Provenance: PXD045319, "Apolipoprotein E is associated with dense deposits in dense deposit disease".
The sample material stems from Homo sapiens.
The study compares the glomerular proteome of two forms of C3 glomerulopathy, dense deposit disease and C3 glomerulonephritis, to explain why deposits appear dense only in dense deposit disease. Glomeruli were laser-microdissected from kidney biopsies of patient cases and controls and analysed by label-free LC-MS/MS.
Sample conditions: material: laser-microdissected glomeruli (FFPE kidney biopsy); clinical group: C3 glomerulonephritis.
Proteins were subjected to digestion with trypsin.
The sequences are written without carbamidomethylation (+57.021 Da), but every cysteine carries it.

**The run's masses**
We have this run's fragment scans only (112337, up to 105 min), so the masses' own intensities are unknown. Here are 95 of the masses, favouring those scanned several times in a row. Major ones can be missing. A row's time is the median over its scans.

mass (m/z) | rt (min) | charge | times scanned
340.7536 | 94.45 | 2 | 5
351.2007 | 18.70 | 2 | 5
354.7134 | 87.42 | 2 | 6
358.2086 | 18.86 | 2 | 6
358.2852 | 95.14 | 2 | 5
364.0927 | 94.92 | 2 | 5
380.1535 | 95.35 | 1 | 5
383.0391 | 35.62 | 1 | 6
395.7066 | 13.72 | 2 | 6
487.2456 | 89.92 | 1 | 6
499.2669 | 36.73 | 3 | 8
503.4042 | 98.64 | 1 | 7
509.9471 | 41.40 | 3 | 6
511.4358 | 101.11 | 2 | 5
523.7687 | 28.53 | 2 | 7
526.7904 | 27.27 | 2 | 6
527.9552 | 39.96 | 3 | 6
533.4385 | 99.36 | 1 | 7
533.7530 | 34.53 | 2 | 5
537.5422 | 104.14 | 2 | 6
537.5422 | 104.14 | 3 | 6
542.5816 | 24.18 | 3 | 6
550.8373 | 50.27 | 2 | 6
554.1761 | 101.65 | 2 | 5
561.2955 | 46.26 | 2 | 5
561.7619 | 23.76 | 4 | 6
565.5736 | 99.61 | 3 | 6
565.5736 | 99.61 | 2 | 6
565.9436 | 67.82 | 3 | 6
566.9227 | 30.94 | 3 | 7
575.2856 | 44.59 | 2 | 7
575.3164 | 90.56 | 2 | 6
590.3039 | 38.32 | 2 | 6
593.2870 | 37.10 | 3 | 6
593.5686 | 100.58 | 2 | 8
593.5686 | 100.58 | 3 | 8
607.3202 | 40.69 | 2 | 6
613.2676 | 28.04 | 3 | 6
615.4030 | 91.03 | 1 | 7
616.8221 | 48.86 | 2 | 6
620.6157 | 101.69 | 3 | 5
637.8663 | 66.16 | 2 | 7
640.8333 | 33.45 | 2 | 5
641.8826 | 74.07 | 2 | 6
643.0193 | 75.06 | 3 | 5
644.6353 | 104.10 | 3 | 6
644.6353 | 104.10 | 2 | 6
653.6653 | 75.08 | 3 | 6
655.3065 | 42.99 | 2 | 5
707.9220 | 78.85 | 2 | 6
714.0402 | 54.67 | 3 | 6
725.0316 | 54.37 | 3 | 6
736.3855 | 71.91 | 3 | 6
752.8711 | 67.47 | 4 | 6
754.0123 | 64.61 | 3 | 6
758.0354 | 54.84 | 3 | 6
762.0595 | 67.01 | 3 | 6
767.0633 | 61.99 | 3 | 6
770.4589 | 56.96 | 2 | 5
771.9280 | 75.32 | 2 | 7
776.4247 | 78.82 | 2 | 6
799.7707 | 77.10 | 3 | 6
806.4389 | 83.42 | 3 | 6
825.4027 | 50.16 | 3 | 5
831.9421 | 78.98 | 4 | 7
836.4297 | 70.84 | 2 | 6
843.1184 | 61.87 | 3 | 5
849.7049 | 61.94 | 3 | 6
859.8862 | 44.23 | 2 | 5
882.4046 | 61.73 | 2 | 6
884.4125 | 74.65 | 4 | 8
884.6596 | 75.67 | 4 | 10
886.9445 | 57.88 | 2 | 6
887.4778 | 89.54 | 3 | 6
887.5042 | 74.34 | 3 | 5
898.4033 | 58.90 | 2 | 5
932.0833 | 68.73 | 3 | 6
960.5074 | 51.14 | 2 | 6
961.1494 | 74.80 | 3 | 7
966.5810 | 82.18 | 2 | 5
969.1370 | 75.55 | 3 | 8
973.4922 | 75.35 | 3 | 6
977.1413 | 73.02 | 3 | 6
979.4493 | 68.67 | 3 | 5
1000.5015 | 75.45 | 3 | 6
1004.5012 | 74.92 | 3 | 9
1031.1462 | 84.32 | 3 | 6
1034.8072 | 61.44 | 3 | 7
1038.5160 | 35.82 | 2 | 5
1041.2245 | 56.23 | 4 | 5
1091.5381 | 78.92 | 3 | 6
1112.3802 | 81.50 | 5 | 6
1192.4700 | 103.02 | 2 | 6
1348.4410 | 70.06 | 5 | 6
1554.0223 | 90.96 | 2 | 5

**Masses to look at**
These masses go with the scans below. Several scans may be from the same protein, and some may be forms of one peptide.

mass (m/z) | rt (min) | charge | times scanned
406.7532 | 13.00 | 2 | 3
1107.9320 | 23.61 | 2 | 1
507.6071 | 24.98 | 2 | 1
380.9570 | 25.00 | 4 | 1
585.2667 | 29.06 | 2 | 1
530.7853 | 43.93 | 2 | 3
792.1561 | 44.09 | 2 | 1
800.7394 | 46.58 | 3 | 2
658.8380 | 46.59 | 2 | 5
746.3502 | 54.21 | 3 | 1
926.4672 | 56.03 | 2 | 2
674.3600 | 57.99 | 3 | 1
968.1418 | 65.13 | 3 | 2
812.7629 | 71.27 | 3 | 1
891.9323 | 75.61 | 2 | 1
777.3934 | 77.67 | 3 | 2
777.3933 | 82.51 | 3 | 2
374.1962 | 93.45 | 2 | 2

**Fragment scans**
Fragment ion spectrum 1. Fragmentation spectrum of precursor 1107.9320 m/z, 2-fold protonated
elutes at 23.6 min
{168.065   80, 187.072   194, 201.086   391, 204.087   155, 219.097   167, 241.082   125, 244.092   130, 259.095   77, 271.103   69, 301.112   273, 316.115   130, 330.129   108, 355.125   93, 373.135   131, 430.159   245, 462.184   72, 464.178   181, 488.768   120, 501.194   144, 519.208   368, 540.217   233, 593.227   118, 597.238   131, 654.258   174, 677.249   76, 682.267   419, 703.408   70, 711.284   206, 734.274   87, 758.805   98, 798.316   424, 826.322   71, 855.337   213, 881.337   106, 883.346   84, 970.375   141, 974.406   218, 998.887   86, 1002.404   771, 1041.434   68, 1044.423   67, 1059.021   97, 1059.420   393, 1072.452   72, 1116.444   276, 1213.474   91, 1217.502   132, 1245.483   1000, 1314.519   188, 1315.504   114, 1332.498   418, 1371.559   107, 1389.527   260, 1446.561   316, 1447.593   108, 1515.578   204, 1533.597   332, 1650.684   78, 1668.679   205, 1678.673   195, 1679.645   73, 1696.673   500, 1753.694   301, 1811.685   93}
Matches:
1) GGSGGSHGGGSGFGGESGGSYGGGEEA (99%)
Matched peaks: {"1245.48": "b16", "1002.40": "b13", "1696.67": "b21", "798.32": "b11", "682.27": "y7", "1059.42": "b14", "201.09": "y2-H2O", "519.21": "y6", "1533.60": "b20", "1446.56": "b19", "1753.69": "b22", "1116.44": "b15", "301.11": "internal GGGE", "1389.53": "b18", "540.22": "b7", "974.41": "a13", "855.34": "b12", "711.28": "b10", "1515.58": "b20-H2O", "1678.67": "b21-H2O", "187.07": "internal GE", "1314.52": "b17-H2O", "654.26": "b9", "219.10": "y2", "501.19": "y6-H2O", "970.38": "y11", "1217.50": "a16", "373.14": "internal GGEE", "597.24": "b8", "244.09": "internal GGE", "316.12": "internal GEE", "241.08": "internal EE-H2O", "330.13": "y3-H2O", "1213.47": "y14", "998.89": "b25^2", "883.35": "y10", "259.10": "internal EE", "462.18": "y5", "826.32": "y9"}

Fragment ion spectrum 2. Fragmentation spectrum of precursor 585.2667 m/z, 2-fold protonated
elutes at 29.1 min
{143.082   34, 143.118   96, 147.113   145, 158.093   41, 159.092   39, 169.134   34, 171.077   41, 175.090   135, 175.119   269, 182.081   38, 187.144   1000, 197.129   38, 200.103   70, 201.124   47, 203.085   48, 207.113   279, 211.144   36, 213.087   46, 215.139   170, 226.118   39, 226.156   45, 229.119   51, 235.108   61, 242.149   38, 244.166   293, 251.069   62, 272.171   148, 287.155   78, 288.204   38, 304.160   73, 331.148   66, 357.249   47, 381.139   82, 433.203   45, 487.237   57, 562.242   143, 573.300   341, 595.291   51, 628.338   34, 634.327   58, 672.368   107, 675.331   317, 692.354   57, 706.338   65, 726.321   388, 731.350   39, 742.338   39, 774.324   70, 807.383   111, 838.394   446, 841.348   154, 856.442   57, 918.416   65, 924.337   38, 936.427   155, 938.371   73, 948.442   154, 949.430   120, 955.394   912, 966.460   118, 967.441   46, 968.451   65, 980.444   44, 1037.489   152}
Matches:
1) TLNDMRQEY (95%)
Matched peaks: {"187.14": "a2", "955.39": "y7", "726.32": "y5", "215.14": "b2", "841.35": "y6", "938.37": "y7-NH3", "595.29": "y4", "731.35": "b6", "197.13": "b2-H2O", "182.08": "y1"}
Probably co-isolated: MAQYLEEER/2 at m/z 584.77, with y1 175.12, b2 203.09, y2 304.16, y3 433.20, y5 675.33, y6 838.39, y8 1037.49

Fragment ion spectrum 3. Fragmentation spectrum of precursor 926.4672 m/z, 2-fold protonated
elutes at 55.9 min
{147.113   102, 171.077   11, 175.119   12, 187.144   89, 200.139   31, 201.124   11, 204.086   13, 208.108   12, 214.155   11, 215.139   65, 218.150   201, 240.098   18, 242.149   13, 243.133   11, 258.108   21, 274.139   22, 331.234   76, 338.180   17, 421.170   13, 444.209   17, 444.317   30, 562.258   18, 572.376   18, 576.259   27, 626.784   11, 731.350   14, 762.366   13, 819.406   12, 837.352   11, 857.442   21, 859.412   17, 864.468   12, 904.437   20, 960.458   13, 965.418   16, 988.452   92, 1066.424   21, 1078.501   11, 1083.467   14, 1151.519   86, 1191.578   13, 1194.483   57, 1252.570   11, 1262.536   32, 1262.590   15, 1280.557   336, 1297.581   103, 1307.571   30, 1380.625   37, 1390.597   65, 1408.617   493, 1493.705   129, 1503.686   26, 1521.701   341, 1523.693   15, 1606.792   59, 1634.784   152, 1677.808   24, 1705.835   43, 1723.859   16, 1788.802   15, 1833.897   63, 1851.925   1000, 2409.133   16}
Matches:
1) TLNDMRQEYEQLIAK (99%)
Matched peaks: {"1851.93": "p", "1408.62": "b11", "1521.70": "b12", "1280.56": "b10", "218.15": "y2", "1634.78": "b13", "1493.71": "a12", "147.11": "y1", "988.45": "b8", "187.14": "a2", "1151.52": "b9", "331.23": "y3", "215.14": "b2", "1390.60": "b11-H2O", "1606.79": "a13", "1705.84": "b14", "1380.63": "a11", "1262.54": "b10-H2O", "200.14": "y2-H2O", "444.32": "y4", "576.26": "b9^2", "1503.69": "b12-H2O", "258.11": "internal QE", "572.38": "y5", "240.10": "internal QE-H2O", "859.41": "b7", "444.21": "b4", "731.35": "b6", "242.15": "internal QL", "421.17": "internal QEY", "960.46": "a8", "819.41": "y13^2", "214.16": "internal QL-CO", "201.12": "y2-NH3", "1252.57": "a10"}

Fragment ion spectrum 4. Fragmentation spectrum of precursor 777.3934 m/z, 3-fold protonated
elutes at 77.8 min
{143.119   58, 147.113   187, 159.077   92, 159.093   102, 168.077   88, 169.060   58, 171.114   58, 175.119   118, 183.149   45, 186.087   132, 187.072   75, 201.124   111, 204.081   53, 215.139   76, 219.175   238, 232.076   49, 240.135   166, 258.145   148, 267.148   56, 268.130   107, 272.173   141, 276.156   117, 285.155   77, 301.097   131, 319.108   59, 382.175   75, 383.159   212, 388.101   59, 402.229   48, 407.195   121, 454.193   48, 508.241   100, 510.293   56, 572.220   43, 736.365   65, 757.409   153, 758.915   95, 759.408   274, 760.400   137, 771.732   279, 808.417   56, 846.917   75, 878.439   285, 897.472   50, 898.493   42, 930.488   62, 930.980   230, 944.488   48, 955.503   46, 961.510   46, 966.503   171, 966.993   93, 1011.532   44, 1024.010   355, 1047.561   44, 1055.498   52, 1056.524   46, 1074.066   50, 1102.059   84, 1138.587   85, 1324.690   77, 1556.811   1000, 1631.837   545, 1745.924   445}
Matches:
1) QGVDADINGLRQVLDN[Deamidated]LTMEK (55%)
2) QGVDADIN[Deamidated]GLRQVLDNLTMEK (40%)
Matched peaks, assuming the first: {"1631.84": "y14", "771.73": "p-NH3^3", "759.41": "y13^2", "383.16": "b4-NH3", "147.11": "y1", "258.15": "y2-H2O", "186.09": "b2", "407.20": "y3", "276.16": "y2", "268.13": "b3-NH3", "508.24": "y4", "168.08": "b2-H2O", "285.16": "b3", "382.18": "b4-H2O", "846.92": "b16-NH3^2", "736.37": "y6", "930.49": "y16^2", "169.06": "b2-NH3", "267.15": "b3-H2O", "454.19": "b5-NH3"}

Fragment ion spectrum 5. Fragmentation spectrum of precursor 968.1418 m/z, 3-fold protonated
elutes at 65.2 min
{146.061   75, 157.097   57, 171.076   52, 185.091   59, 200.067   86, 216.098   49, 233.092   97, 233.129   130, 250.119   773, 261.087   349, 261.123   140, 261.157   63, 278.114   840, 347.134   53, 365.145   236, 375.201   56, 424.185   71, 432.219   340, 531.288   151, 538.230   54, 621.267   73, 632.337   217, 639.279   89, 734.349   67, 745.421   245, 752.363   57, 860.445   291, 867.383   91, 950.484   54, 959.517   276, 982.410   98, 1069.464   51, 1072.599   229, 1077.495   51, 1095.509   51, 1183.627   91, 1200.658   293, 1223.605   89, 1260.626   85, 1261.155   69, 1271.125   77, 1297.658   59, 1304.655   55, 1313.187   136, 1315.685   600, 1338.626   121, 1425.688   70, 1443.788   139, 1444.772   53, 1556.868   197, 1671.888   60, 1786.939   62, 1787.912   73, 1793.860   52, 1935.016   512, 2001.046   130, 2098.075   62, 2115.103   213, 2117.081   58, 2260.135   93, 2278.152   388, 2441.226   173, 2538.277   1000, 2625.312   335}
Matches:
1) NYSPYYNTIDDLKDQIVDLTVGNNK (99%)
Matched peaks: {"2538.28": "y22", "278.11": "b2", "250.12": "a2", "1315.69": "y12", "2278.15": "y20", "261.09": "b2-NH3", "432.22": "y4", "2625.31": "y23", "1200.66": "y11", "860.45": "y8", "959.52": "y9", "745.42": "y7", "365.15": "b3", "1072.60": "y10", "632.34": "y6", "2115.10": "y19", "1556.87": "y14", "2441.23": "y21", "531.29": "y5", "261.12": "internal PY", "1443.79": "y13", "2001.05": "y18", "233.13": "internal PY-CO", "2260.14": "y20-H2O", "1183.63": "y11-NH3", "639.28": "internal PYYNT", "1260.63": "y22-H2O^2", "424.19": "internal PYY", "261.16": "y2", "1786.94": "y16", "2098.08": "y19-NH3", "1671.89": "y15", "1297.66": "y12-H2O", "185.09": "internal SP", "157.10": "internal VG", "752.36": "internal PYYNTI", "375.20": "y3", "1304.66": "y23-NH3^2", "538.23": "internal PYYN", "347.13": "b3-H2O", "216.10": "internal NT"}

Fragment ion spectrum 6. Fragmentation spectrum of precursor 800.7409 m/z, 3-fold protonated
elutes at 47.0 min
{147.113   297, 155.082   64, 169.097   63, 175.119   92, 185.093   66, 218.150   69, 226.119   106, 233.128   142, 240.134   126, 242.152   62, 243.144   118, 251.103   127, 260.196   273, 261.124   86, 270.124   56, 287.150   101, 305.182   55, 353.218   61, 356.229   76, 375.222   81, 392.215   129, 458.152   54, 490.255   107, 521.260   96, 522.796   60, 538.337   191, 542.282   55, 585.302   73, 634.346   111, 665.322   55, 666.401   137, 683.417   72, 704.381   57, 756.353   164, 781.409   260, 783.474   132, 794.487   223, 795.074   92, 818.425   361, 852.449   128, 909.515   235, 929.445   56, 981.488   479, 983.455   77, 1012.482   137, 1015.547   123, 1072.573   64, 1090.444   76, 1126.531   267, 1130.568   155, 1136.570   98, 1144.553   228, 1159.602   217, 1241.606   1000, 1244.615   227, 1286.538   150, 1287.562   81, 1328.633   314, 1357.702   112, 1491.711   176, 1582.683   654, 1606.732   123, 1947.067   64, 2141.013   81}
Matches:
1) KGPAAIQKN[Deamidated]YSPYYNTIDDLK (98%)
Matched peaks: {"1241.61": "y10", "981.49": "y8", "818.43": "y7", "1328.63": "y11", "147.11": "y1", "260.20": "y2", "1126.53": "y9-H2O", "909.52": "b9", "1144.55": "y9", "794.49": "b8", "1159.60": "b11", "538.34": "b6", "1491.71": "y12", "233.13": "internal PY-CO", "666.40": "b7", "251.10": "internal YS", "240.13": "internal PAA", "1606.73": "y13", "490.26": "y4", "226.12": "internal GPA", "1136.57": "y20^2", "795.07": "p-NH3^3", "261.12": "internal PY", "2141.01": "b19", "375.22": "y3", "185.09": "internal SP", "155.08": "internal GP", "1072.57": "b10", "169.10": "b2-NH3", "242.15": "internal IQ", "353.22": "internal PAAI", "704.38": "y6"}

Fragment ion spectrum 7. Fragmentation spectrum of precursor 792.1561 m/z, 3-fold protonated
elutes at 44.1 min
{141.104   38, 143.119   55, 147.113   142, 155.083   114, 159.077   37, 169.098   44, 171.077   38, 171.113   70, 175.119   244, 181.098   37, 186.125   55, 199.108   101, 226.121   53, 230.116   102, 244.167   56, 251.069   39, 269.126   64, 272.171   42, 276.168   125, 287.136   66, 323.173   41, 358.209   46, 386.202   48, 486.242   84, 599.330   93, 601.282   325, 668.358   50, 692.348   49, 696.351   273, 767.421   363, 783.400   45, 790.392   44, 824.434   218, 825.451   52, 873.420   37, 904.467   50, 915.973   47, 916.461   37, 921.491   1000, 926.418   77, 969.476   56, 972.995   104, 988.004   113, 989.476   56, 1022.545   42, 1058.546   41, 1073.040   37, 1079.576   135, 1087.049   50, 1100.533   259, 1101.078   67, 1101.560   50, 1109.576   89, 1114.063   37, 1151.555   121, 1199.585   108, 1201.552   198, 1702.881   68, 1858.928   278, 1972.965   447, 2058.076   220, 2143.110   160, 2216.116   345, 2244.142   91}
Matches: unknown

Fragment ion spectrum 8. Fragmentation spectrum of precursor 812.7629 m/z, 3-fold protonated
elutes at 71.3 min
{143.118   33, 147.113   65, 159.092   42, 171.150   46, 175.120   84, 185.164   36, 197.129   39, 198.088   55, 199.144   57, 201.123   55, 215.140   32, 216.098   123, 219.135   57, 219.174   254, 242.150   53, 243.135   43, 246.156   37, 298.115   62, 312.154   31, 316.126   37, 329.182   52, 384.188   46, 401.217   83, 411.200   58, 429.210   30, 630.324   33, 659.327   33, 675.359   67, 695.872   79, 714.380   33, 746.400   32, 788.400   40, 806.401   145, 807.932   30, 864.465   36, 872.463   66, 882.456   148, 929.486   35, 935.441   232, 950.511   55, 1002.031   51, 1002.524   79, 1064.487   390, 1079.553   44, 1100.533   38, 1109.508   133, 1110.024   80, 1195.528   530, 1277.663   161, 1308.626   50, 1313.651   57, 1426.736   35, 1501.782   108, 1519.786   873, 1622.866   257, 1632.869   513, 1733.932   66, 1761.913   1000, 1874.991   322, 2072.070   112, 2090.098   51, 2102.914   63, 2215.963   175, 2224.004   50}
Matches:
1) EVTQLRHGVQELEIELQSQLS (99%)
Matched peaks: {"1761.91": "b15", "1519.79": "b13", "1632.87": "b14", "1874.99": "b16", "1277.66": "b11", "216.10": "internal QS", "2072.07": "b18-H2O", "1501.78": "b13-H2O", "695.87": "b12^2", "675.36": "y6", "872.46": "b15-H2O^2", "219.14": "y2", "201.12": "a2", "198.09": "internal QS-H2O", "242.15": "internal QL", "329.18": "y3-H2O", "1002.03": "b17^2", "2090.10": "b18", "243.14": "internal EL", "864.47": "b7", "929.49": "b16-NH3^2", "630.32": "b11-H2O^2", "215.14": "internal EL-CO", "312.15": "b3-H2O", "807.93": "b14-H2O^2"}

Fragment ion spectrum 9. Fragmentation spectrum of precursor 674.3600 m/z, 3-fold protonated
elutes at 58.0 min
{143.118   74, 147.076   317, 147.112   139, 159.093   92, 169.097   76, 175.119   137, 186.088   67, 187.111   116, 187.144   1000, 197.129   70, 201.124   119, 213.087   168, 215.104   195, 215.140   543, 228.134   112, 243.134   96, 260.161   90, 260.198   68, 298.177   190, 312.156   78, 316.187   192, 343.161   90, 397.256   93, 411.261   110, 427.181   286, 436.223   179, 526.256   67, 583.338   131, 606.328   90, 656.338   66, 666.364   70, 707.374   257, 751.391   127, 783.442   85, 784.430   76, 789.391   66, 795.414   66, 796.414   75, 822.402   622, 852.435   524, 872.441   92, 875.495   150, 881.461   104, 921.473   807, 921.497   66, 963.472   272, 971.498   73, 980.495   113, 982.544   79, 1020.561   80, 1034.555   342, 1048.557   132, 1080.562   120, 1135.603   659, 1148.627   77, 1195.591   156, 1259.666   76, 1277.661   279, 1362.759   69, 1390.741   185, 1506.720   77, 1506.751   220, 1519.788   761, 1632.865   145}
Against scan 8, this peptide measures about 415.21 Da lighter. Recurring here: that scan's b11, b13 and b14.
Matches:
1) EVTQLRHGVQELEIELQ (98%)
Matched peaks: {"1519.79": "b13", "147.08": "y1", "1277.66": "b11", "1390.74": "b12", "1632.87": "b14", "751.39": "b13-H2O^2", "201.12": "a2", "881.46": "b15^2", "243.13": "y2-NH3", "260.16": "y2", "1020.56": "b9", "312.16": "b3-H2O", "1148.63": "b10", "1362.76": "a12", "921.50": "b8"}

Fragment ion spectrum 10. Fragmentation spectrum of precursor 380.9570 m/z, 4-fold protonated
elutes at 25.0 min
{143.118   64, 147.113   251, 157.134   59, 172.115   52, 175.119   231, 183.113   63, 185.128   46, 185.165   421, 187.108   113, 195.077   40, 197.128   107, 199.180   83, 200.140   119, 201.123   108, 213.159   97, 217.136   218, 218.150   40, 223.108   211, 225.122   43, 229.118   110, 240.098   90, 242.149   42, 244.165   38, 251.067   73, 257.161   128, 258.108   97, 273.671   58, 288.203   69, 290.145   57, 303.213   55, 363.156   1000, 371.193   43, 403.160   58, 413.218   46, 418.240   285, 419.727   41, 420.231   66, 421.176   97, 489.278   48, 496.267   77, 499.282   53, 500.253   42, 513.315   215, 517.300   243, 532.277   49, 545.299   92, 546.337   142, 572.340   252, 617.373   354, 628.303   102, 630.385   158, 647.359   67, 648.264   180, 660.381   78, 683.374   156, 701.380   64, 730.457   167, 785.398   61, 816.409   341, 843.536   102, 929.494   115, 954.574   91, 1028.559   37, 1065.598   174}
Matches:
1) QEYEQLIAKN[Deamidated]RK (98%)
Matched peaks: {"617.37": "y5", "418.24": "y3", "147.11": "y1", "730.46": "y6", "546.34": "y4", "843.54": "y7", "258.11": "b2", "421.18": "b3", "954.57": "y8-NH3", "240.10": "b2-H2O", "403.16": "b3-H2O", "273.67": "y4^2", "303.21": "y2", "371.19": "internal EQL"}

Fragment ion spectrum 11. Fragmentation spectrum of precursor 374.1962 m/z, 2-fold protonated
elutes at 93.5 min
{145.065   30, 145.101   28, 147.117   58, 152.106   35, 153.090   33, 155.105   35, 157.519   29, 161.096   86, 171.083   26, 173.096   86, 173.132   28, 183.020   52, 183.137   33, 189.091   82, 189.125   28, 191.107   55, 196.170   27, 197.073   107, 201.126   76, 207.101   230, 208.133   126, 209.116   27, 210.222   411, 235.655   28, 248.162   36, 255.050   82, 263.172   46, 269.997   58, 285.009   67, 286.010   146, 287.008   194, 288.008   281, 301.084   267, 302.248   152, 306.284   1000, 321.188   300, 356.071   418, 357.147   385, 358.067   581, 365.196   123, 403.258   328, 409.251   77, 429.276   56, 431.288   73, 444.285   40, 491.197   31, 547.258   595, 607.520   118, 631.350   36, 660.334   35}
Matches: unassigned

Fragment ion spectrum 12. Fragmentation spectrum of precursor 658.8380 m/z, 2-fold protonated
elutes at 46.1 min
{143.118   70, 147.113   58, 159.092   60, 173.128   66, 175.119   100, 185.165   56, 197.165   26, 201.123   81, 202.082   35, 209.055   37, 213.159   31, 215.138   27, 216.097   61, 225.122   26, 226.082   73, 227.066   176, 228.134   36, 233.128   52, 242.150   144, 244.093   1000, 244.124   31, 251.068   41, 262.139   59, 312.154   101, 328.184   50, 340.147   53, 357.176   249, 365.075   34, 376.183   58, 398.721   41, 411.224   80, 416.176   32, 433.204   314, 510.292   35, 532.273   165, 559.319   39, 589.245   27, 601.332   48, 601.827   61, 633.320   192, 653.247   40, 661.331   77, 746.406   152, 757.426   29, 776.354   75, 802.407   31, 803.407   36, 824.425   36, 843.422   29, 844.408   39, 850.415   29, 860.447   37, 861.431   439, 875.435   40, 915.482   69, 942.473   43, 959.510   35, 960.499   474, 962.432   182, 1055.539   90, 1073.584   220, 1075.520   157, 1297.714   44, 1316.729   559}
Matches:
1) DQIVDLTVGNN[Deamidated]K (98%)
Matched peaks: {"244.09": "b2", "960.50": "y9", "861.43": "y8", "433.20": "y4", "357.18": "b3", "1073.58": "y10", "633.32": "y6", "227.07": "b2-NH3", "532.27": "y5", "746.41": "y7", "242.15": "internal QI", "1055.54": "b10", "201.12": "internal TV", "226.08": "b2-H2O", "173.13": "internal TV-CO", "216.10": "a2", "262.14": "y2", "147.11": "y1", "376.18": "y3", "185.17": "internal IV-CO", "340.15": "b3-NH3", "328.18": "internal IVD", "844.41": "y8-NH3", "416.18": "y4-NH3", "213.16": "internal IV", "843.42": "y8-H2O", "215.14": "internal LT"}

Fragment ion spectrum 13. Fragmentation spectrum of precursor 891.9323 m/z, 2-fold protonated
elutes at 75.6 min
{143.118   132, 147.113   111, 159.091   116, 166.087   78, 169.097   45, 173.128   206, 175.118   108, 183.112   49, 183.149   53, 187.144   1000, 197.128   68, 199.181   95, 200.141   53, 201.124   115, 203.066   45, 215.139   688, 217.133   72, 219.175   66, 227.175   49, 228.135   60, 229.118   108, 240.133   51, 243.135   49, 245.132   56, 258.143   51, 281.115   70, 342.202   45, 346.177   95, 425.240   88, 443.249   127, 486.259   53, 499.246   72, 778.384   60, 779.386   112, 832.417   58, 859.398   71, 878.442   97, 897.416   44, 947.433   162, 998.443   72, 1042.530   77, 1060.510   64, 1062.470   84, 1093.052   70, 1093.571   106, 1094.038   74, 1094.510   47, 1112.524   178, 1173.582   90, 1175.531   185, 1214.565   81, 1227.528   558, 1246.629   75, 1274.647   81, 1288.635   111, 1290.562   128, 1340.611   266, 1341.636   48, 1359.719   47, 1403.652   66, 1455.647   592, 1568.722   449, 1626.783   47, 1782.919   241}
Matches:
1) TLLDIDNTRMTLDDF (99%)
Matched peaks: {"187.14": "a2", "215.14": "b2", "1455.65": "y12", "1227.53": "y10", "1568.72": "y13", "1340.61": "y11", "1112.52": "y9", "443.25": "b4", "201.12": "internal LD-CO", "229.12": "internal LD", "346.18": "internal MTL", "199.18": "internal LL-CO", "1173.58": "b10", "425.24": "b4-H2O", "1274.65": "b11", "166.09": "y1", "998.44": "y8", "281.12": "y2", "197.13": "b2-H2O", "832.42": "y14-H2O^2", "227.18": "internal LL", "1094.51": "y9-H2O", "342.20": "internal LLD", "897.42": "y7"}

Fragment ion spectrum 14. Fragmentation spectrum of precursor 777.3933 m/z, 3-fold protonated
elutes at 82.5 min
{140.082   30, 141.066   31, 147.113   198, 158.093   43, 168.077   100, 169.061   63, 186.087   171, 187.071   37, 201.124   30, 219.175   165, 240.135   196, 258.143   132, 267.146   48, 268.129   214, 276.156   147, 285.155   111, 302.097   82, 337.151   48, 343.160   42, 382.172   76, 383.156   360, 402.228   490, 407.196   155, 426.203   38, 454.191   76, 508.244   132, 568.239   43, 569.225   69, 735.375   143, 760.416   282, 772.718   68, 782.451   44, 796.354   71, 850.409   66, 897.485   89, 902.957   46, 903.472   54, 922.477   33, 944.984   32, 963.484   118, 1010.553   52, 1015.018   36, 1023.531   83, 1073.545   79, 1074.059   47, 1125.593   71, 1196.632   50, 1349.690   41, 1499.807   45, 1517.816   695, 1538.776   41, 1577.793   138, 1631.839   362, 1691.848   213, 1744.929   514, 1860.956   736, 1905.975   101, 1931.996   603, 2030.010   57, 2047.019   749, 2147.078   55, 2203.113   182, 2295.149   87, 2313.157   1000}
Matches:
1) QGVDADIN[Deamidated]GLRQVLDNLTMEK (70%)
2) QGVDADINGLRQ[Deamidated]VLDNLTMEK (25%)
Matched peaks, assuming the first: {"1744.93": "y15", "1631.84": "y14", "383.16": "b4-NH3", "268.13": "b3-NH3", "1691.85": "b16-H2O", "147.11": "y1", "186.09": "b2", "407.20": "y3", "276.16": "y2", "735.38": "y6", "1577.79": "b15-H2O", "258.14": "y2-H2O", "508.24": "y4", "963.48": "y8", "285.16": "b3", "1905.98": "b18-H2O", "168.08": "b2-H2O", "302.10": "internal DAD", "382.17": "b4-H2O", "454.19": "b5-NH3", "796.35": "b8-H2O", "569.23": "b6-NH3", "169.06": "b2-NH3", "267.15": "b3-H2O", "902.96": "b17-H2O^2", "158.09": "a2", "568.24": "b6-H2O", "343.16": "internal LDN", "1349.69": "b13-H2O", "187.07": "internal DA"}

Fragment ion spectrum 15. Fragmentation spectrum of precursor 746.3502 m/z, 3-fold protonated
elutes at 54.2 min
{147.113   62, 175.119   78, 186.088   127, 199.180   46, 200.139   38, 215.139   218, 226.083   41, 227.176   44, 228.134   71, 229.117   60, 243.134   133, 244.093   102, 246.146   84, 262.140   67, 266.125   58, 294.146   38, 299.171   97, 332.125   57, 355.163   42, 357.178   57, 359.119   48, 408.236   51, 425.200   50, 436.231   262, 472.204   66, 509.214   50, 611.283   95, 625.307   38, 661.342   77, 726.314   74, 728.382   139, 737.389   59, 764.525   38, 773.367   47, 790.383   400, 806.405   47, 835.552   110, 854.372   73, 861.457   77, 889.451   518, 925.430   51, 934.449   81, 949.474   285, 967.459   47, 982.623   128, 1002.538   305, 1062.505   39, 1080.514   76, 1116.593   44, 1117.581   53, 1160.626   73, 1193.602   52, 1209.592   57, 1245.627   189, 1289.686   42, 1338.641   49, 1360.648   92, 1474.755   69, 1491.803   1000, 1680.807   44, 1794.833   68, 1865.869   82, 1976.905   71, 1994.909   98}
Matches:
1) LEEANNDLENKIQDWYDK (99%)
Matched peaks: {"215.14": "a2", "243.13": "b2", "1994.91": "y16", "611.28": "y4", "1865.87": "y15", "726.31": "y5", "854.37": "y6", "1976.91": "y16-H2O", "1794.83": "y14", "262.14": "y2", "147.11": "y1", "1209.59": "y9", "425.20": "y3", "1338.64": "y10", "967.46": "y7", "1680.81": "y13"}

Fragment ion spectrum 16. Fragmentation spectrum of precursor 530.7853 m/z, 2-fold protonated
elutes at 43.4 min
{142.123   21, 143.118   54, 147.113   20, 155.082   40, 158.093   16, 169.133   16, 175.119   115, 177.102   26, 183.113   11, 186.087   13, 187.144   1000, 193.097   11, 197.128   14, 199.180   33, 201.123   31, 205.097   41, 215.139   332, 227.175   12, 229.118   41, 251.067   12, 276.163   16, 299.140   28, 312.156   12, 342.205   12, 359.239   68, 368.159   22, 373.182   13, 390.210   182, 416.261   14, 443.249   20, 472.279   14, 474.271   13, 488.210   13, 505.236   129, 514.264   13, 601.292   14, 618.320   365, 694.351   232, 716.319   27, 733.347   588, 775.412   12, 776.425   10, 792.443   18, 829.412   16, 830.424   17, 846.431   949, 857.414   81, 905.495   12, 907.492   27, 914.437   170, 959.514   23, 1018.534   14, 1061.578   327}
Compared with scan 13, this peptide measures about 722.29 Da lighter. Recurring here: that scan's b2 and b4. Shifted by that mass: scan 13's y7 to 175.12 (y1 here), y10 to 505.24 (y4 here), y11 to 618.32 (y5 here), y12 to 733.35 (y6 here), y13 to 846.43 (y7 here).
Matches:
1) TLLDIDNTR (99%)
Matched peaks: {"187.14": "a2", "846.43": "y7", "733.35": "y6", "618.32": "y5", "215.14": "b2", "390.21": "y3", "505.24": "y4", "175.12": "y1", "229.12": "internal LD", "199.18": "internal LL-CO", "201.12": "internal LD-CO", "716.32": "y6-NH3", "959.51": "y8", "443.25": "b4", "158.09": "y1-NH3", "829.41": "y7-NH3", "276.16": "y2", "197.13": "b2-H2O", "601.29": "y5-NH3", "373.18": "y3-NH3", "488.21": "y4-NH3", "342.21": "internal LLD", "227.18": "internal LL"}

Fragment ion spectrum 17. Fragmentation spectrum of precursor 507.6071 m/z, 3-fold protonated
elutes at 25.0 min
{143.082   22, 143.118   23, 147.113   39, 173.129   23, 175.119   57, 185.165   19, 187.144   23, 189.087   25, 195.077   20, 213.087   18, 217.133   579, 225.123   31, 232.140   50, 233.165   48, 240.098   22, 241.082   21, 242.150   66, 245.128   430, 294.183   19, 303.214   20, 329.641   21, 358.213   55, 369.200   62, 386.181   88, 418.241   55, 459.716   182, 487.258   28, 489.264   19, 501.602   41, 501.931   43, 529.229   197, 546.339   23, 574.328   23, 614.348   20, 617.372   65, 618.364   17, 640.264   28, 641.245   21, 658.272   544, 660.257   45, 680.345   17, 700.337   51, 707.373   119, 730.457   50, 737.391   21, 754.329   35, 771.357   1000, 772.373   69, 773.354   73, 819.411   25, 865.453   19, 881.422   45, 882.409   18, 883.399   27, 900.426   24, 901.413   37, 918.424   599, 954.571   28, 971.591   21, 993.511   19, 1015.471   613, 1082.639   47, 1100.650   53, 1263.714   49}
The same neutral mass as scan 10, at another charge and at about the same time. The peaks in common include scan 10's y1, y2, y3, y4, y5 and y6.
Matches:
1) QEYEQLIAKN[Deamidated]RK (85%)
Matched peaks: {"773.35": "b6-H2O", "617.37": "y5", "418.24": "y3", "1100.65": "y9", "730.46": "y6", "1263.71": "y10", "1082.64": "y9-H2O", "660.26": "b5-H2O", "501.93": "p-NH3^3", "501.60": "p-H2O^3", "147.11": "y1", "954.57": "y8-NH3", "546.34": "y4", "240.10": "b2-H2O", "971.59": "y8", "241.08": "b2-NH3", "303.21": "y2"}

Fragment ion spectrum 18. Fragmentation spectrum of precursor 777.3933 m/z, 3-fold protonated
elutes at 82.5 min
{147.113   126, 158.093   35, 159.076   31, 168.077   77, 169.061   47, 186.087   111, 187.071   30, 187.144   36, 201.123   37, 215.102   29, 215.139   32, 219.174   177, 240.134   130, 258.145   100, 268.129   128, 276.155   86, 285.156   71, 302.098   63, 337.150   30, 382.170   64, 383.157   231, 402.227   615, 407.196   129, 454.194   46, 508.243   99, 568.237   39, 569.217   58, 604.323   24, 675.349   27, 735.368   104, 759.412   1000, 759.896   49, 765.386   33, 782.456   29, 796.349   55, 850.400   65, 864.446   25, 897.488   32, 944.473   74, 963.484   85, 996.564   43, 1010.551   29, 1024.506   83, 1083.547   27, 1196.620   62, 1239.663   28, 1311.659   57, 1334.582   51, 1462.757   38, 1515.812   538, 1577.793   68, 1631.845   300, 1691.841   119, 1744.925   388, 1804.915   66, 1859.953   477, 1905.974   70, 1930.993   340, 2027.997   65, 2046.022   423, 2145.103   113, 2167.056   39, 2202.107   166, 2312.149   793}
Matches:
1) QGVDADIN[Deamidated]GLRQVLDNLTMEK (50%)
2) QGVDADINGLRQ[Deamidated]VLDNLTMEK (40%)
Matched peaks, assuming the first: {"1859.95": "y16", "2046.02": "y18", "1744.93": "y15", "1930.99": "y17", "1631.85": "y14", "383.16": "b4-NH3", "2202.11": "y20", "407.20": "y3", "268.13": "b3-NH3", "147.11": "y1", "1691.84": "b16-H2O", "2145.10": "y19", "186.09": "b2", "735.37": "y6", "258.15": "y2-H2O", "508.24": "y4", "276.16": "y2", "963.48": "y8", "168.08": "b2-H2O", "285.16": "b3", "1905.97": "b18-H2O", "1577.79": "b15-H2O", "1804.92": "b17-H2O", "2028.00": "y18-H2O", "850.40": "y7", "382.17": "b4-H2O", "302.10": "internal DAD", "569.22": "b6-NH3", "796.35": "b8-H2O", "169.06": "b2-NH3", "454.19": "b5-NH3", "568.24": "b6-H2O", "1462.76": "b14-H2O", "187.14": "internal LT-CO", "158.09": "a2", "215.14": "internal LT", "159.08": "internal DA-CO", "187.07": "internal DA", "215.10": "internal VD", "675.35": "b13-H2O^2", "864.45": "y15-NH3^2"}

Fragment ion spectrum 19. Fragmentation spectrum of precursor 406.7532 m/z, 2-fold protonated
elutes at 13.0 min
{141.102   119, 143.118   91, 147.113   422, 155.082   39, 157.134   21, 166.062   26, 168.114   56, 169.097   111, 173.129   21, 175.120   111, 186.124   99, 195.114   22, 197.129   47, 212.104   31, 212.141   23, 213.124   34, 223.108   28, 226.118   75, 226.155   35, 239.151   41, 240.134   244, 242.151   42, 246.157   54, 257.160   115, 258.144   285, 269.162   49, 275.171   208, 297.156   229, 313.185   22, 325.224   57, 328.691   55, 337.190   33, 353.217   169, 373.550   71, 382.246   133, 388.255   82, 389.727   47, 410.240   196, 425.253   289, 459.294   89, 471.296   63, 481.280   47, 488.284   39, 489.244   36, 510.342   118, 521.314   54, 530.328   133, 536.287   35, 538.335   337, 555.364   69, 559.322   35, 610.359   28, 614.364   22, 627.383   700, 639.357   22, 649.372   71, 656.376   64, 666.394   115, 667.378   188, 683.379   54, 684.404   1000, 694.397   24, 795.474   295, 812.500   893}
Compared with scan 6, the neutral mass is about 1587.71 Da lighter. The peaks in common include scan 6's b6, b7 and y1.
Matches:
1) KGPAAIQK (99%)
Matched peaks: {"684.40": "y7", "812.50": "p", "627.38": "y6", "147.11": "y1", "538.34": "b6", "425.25": "b5", "258.14": "y2-NH3", "240.13": "internal PAA", "297.16": "internal GPAA", "275.17": "y2", "667.38": "y7-NH3", "353.22": "internal PAAI", "530.33": "y5", "510.34": "a6", "257.16": "y2-H2O", "666.39": "b7", "169.10": "b2-NH3", "186.12": "b2", "459.29": "y4", "388.26": "y3", "226.12": "internal GPA", "649.37": "b7-NH3", "168.11": "b2-H2O", "481.28": "internal PAAIQ", "242.15": "internal IQ", "155.08": "internal GP", "337.19": "b4-NH3", "610.36": "y6-NH3", "313.19": "internal AIQ"}

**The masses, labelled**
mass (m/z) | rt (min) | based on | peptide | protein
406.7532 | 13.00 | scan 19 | KGPAAIQK | KRT9 (or a close relative), a contaminant
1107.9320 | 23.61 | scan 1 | GGSGGSHGGGSGFGGESGGSYGGGEEA | KRT9 (or a close relative), a contaminant
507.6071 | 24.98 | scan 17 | QEYEQLIAKN[Deamidated]RK | KRT9 (or a close relative), a contaminant
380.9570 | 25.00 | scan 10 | QEYEQLIAKN[Deamidated]RK | KRT9 (or a close relative), a contaminant
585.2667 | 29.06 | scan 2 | TLNDMRQEY | KRT9 (or a close relative), a contaminant
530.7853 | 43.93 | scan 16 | TLLDIDNTR | KRT9 (or a close relative), a contaminant
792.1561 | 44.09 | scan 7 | no label | -
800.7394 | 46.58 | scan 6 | KGPAAIQKN[Deamidated]YSPYYNTIDDLK | KRT9 (or a close relative), a contaminant
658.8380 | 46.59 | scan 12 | DQIVDLTVGNN[Deamidated]K | KRT9 (or a close relative), a contaminant
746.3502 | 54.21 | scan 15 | LEEANNDLENKIQDWYDK | KRT9 (or a close relative), a contaminant
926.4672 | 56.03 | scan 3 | TLNDMRQEYEQLIAK | KRT9 (or a close relative), a contaminant
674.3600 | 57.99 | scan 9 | EVTQLRHGVQELEIELQ | KRT9 (or a close relative), a contaminant
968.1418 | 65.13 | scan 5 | NYSPYYNTIDDLKDQIVDLTVGNNK | KRT9 (or a close relative), a contaminant
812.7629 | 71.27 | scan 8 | EVTQLRHGVQELEIELQSQLS | KRT9 (or a close relative), a contaminant
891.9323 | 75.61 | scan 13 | TLLDIDNTRMTLDDF | KRT9 (or a close relative), a contaminant
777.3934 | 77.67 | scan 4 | QGVDADINGLRQVLDN[Deamidated]LTMEK (site uncertain) | KRT9 (or a close relative), a contaminant
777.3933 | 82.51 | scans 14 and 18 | QGVDADIN[Deamidated]GLRQVLDNLTMEK (site uncertain) | KRT9 (or a close relative), a contaminant
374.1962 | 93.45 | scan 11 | no label | -

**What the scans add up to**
- Scans 1, 2, 3, 4, 5, 6, 8, 9, 10, 12, 13, 14, 15, 16, 17, 18 and 19: 14 peptides of Keratin, type I cytoskeletal 9 (KRT9, P35527), a common contaminant. These scans cover residues 174-239, 251-271, 322-339, 369-389 and 580-606 of its 623 residues.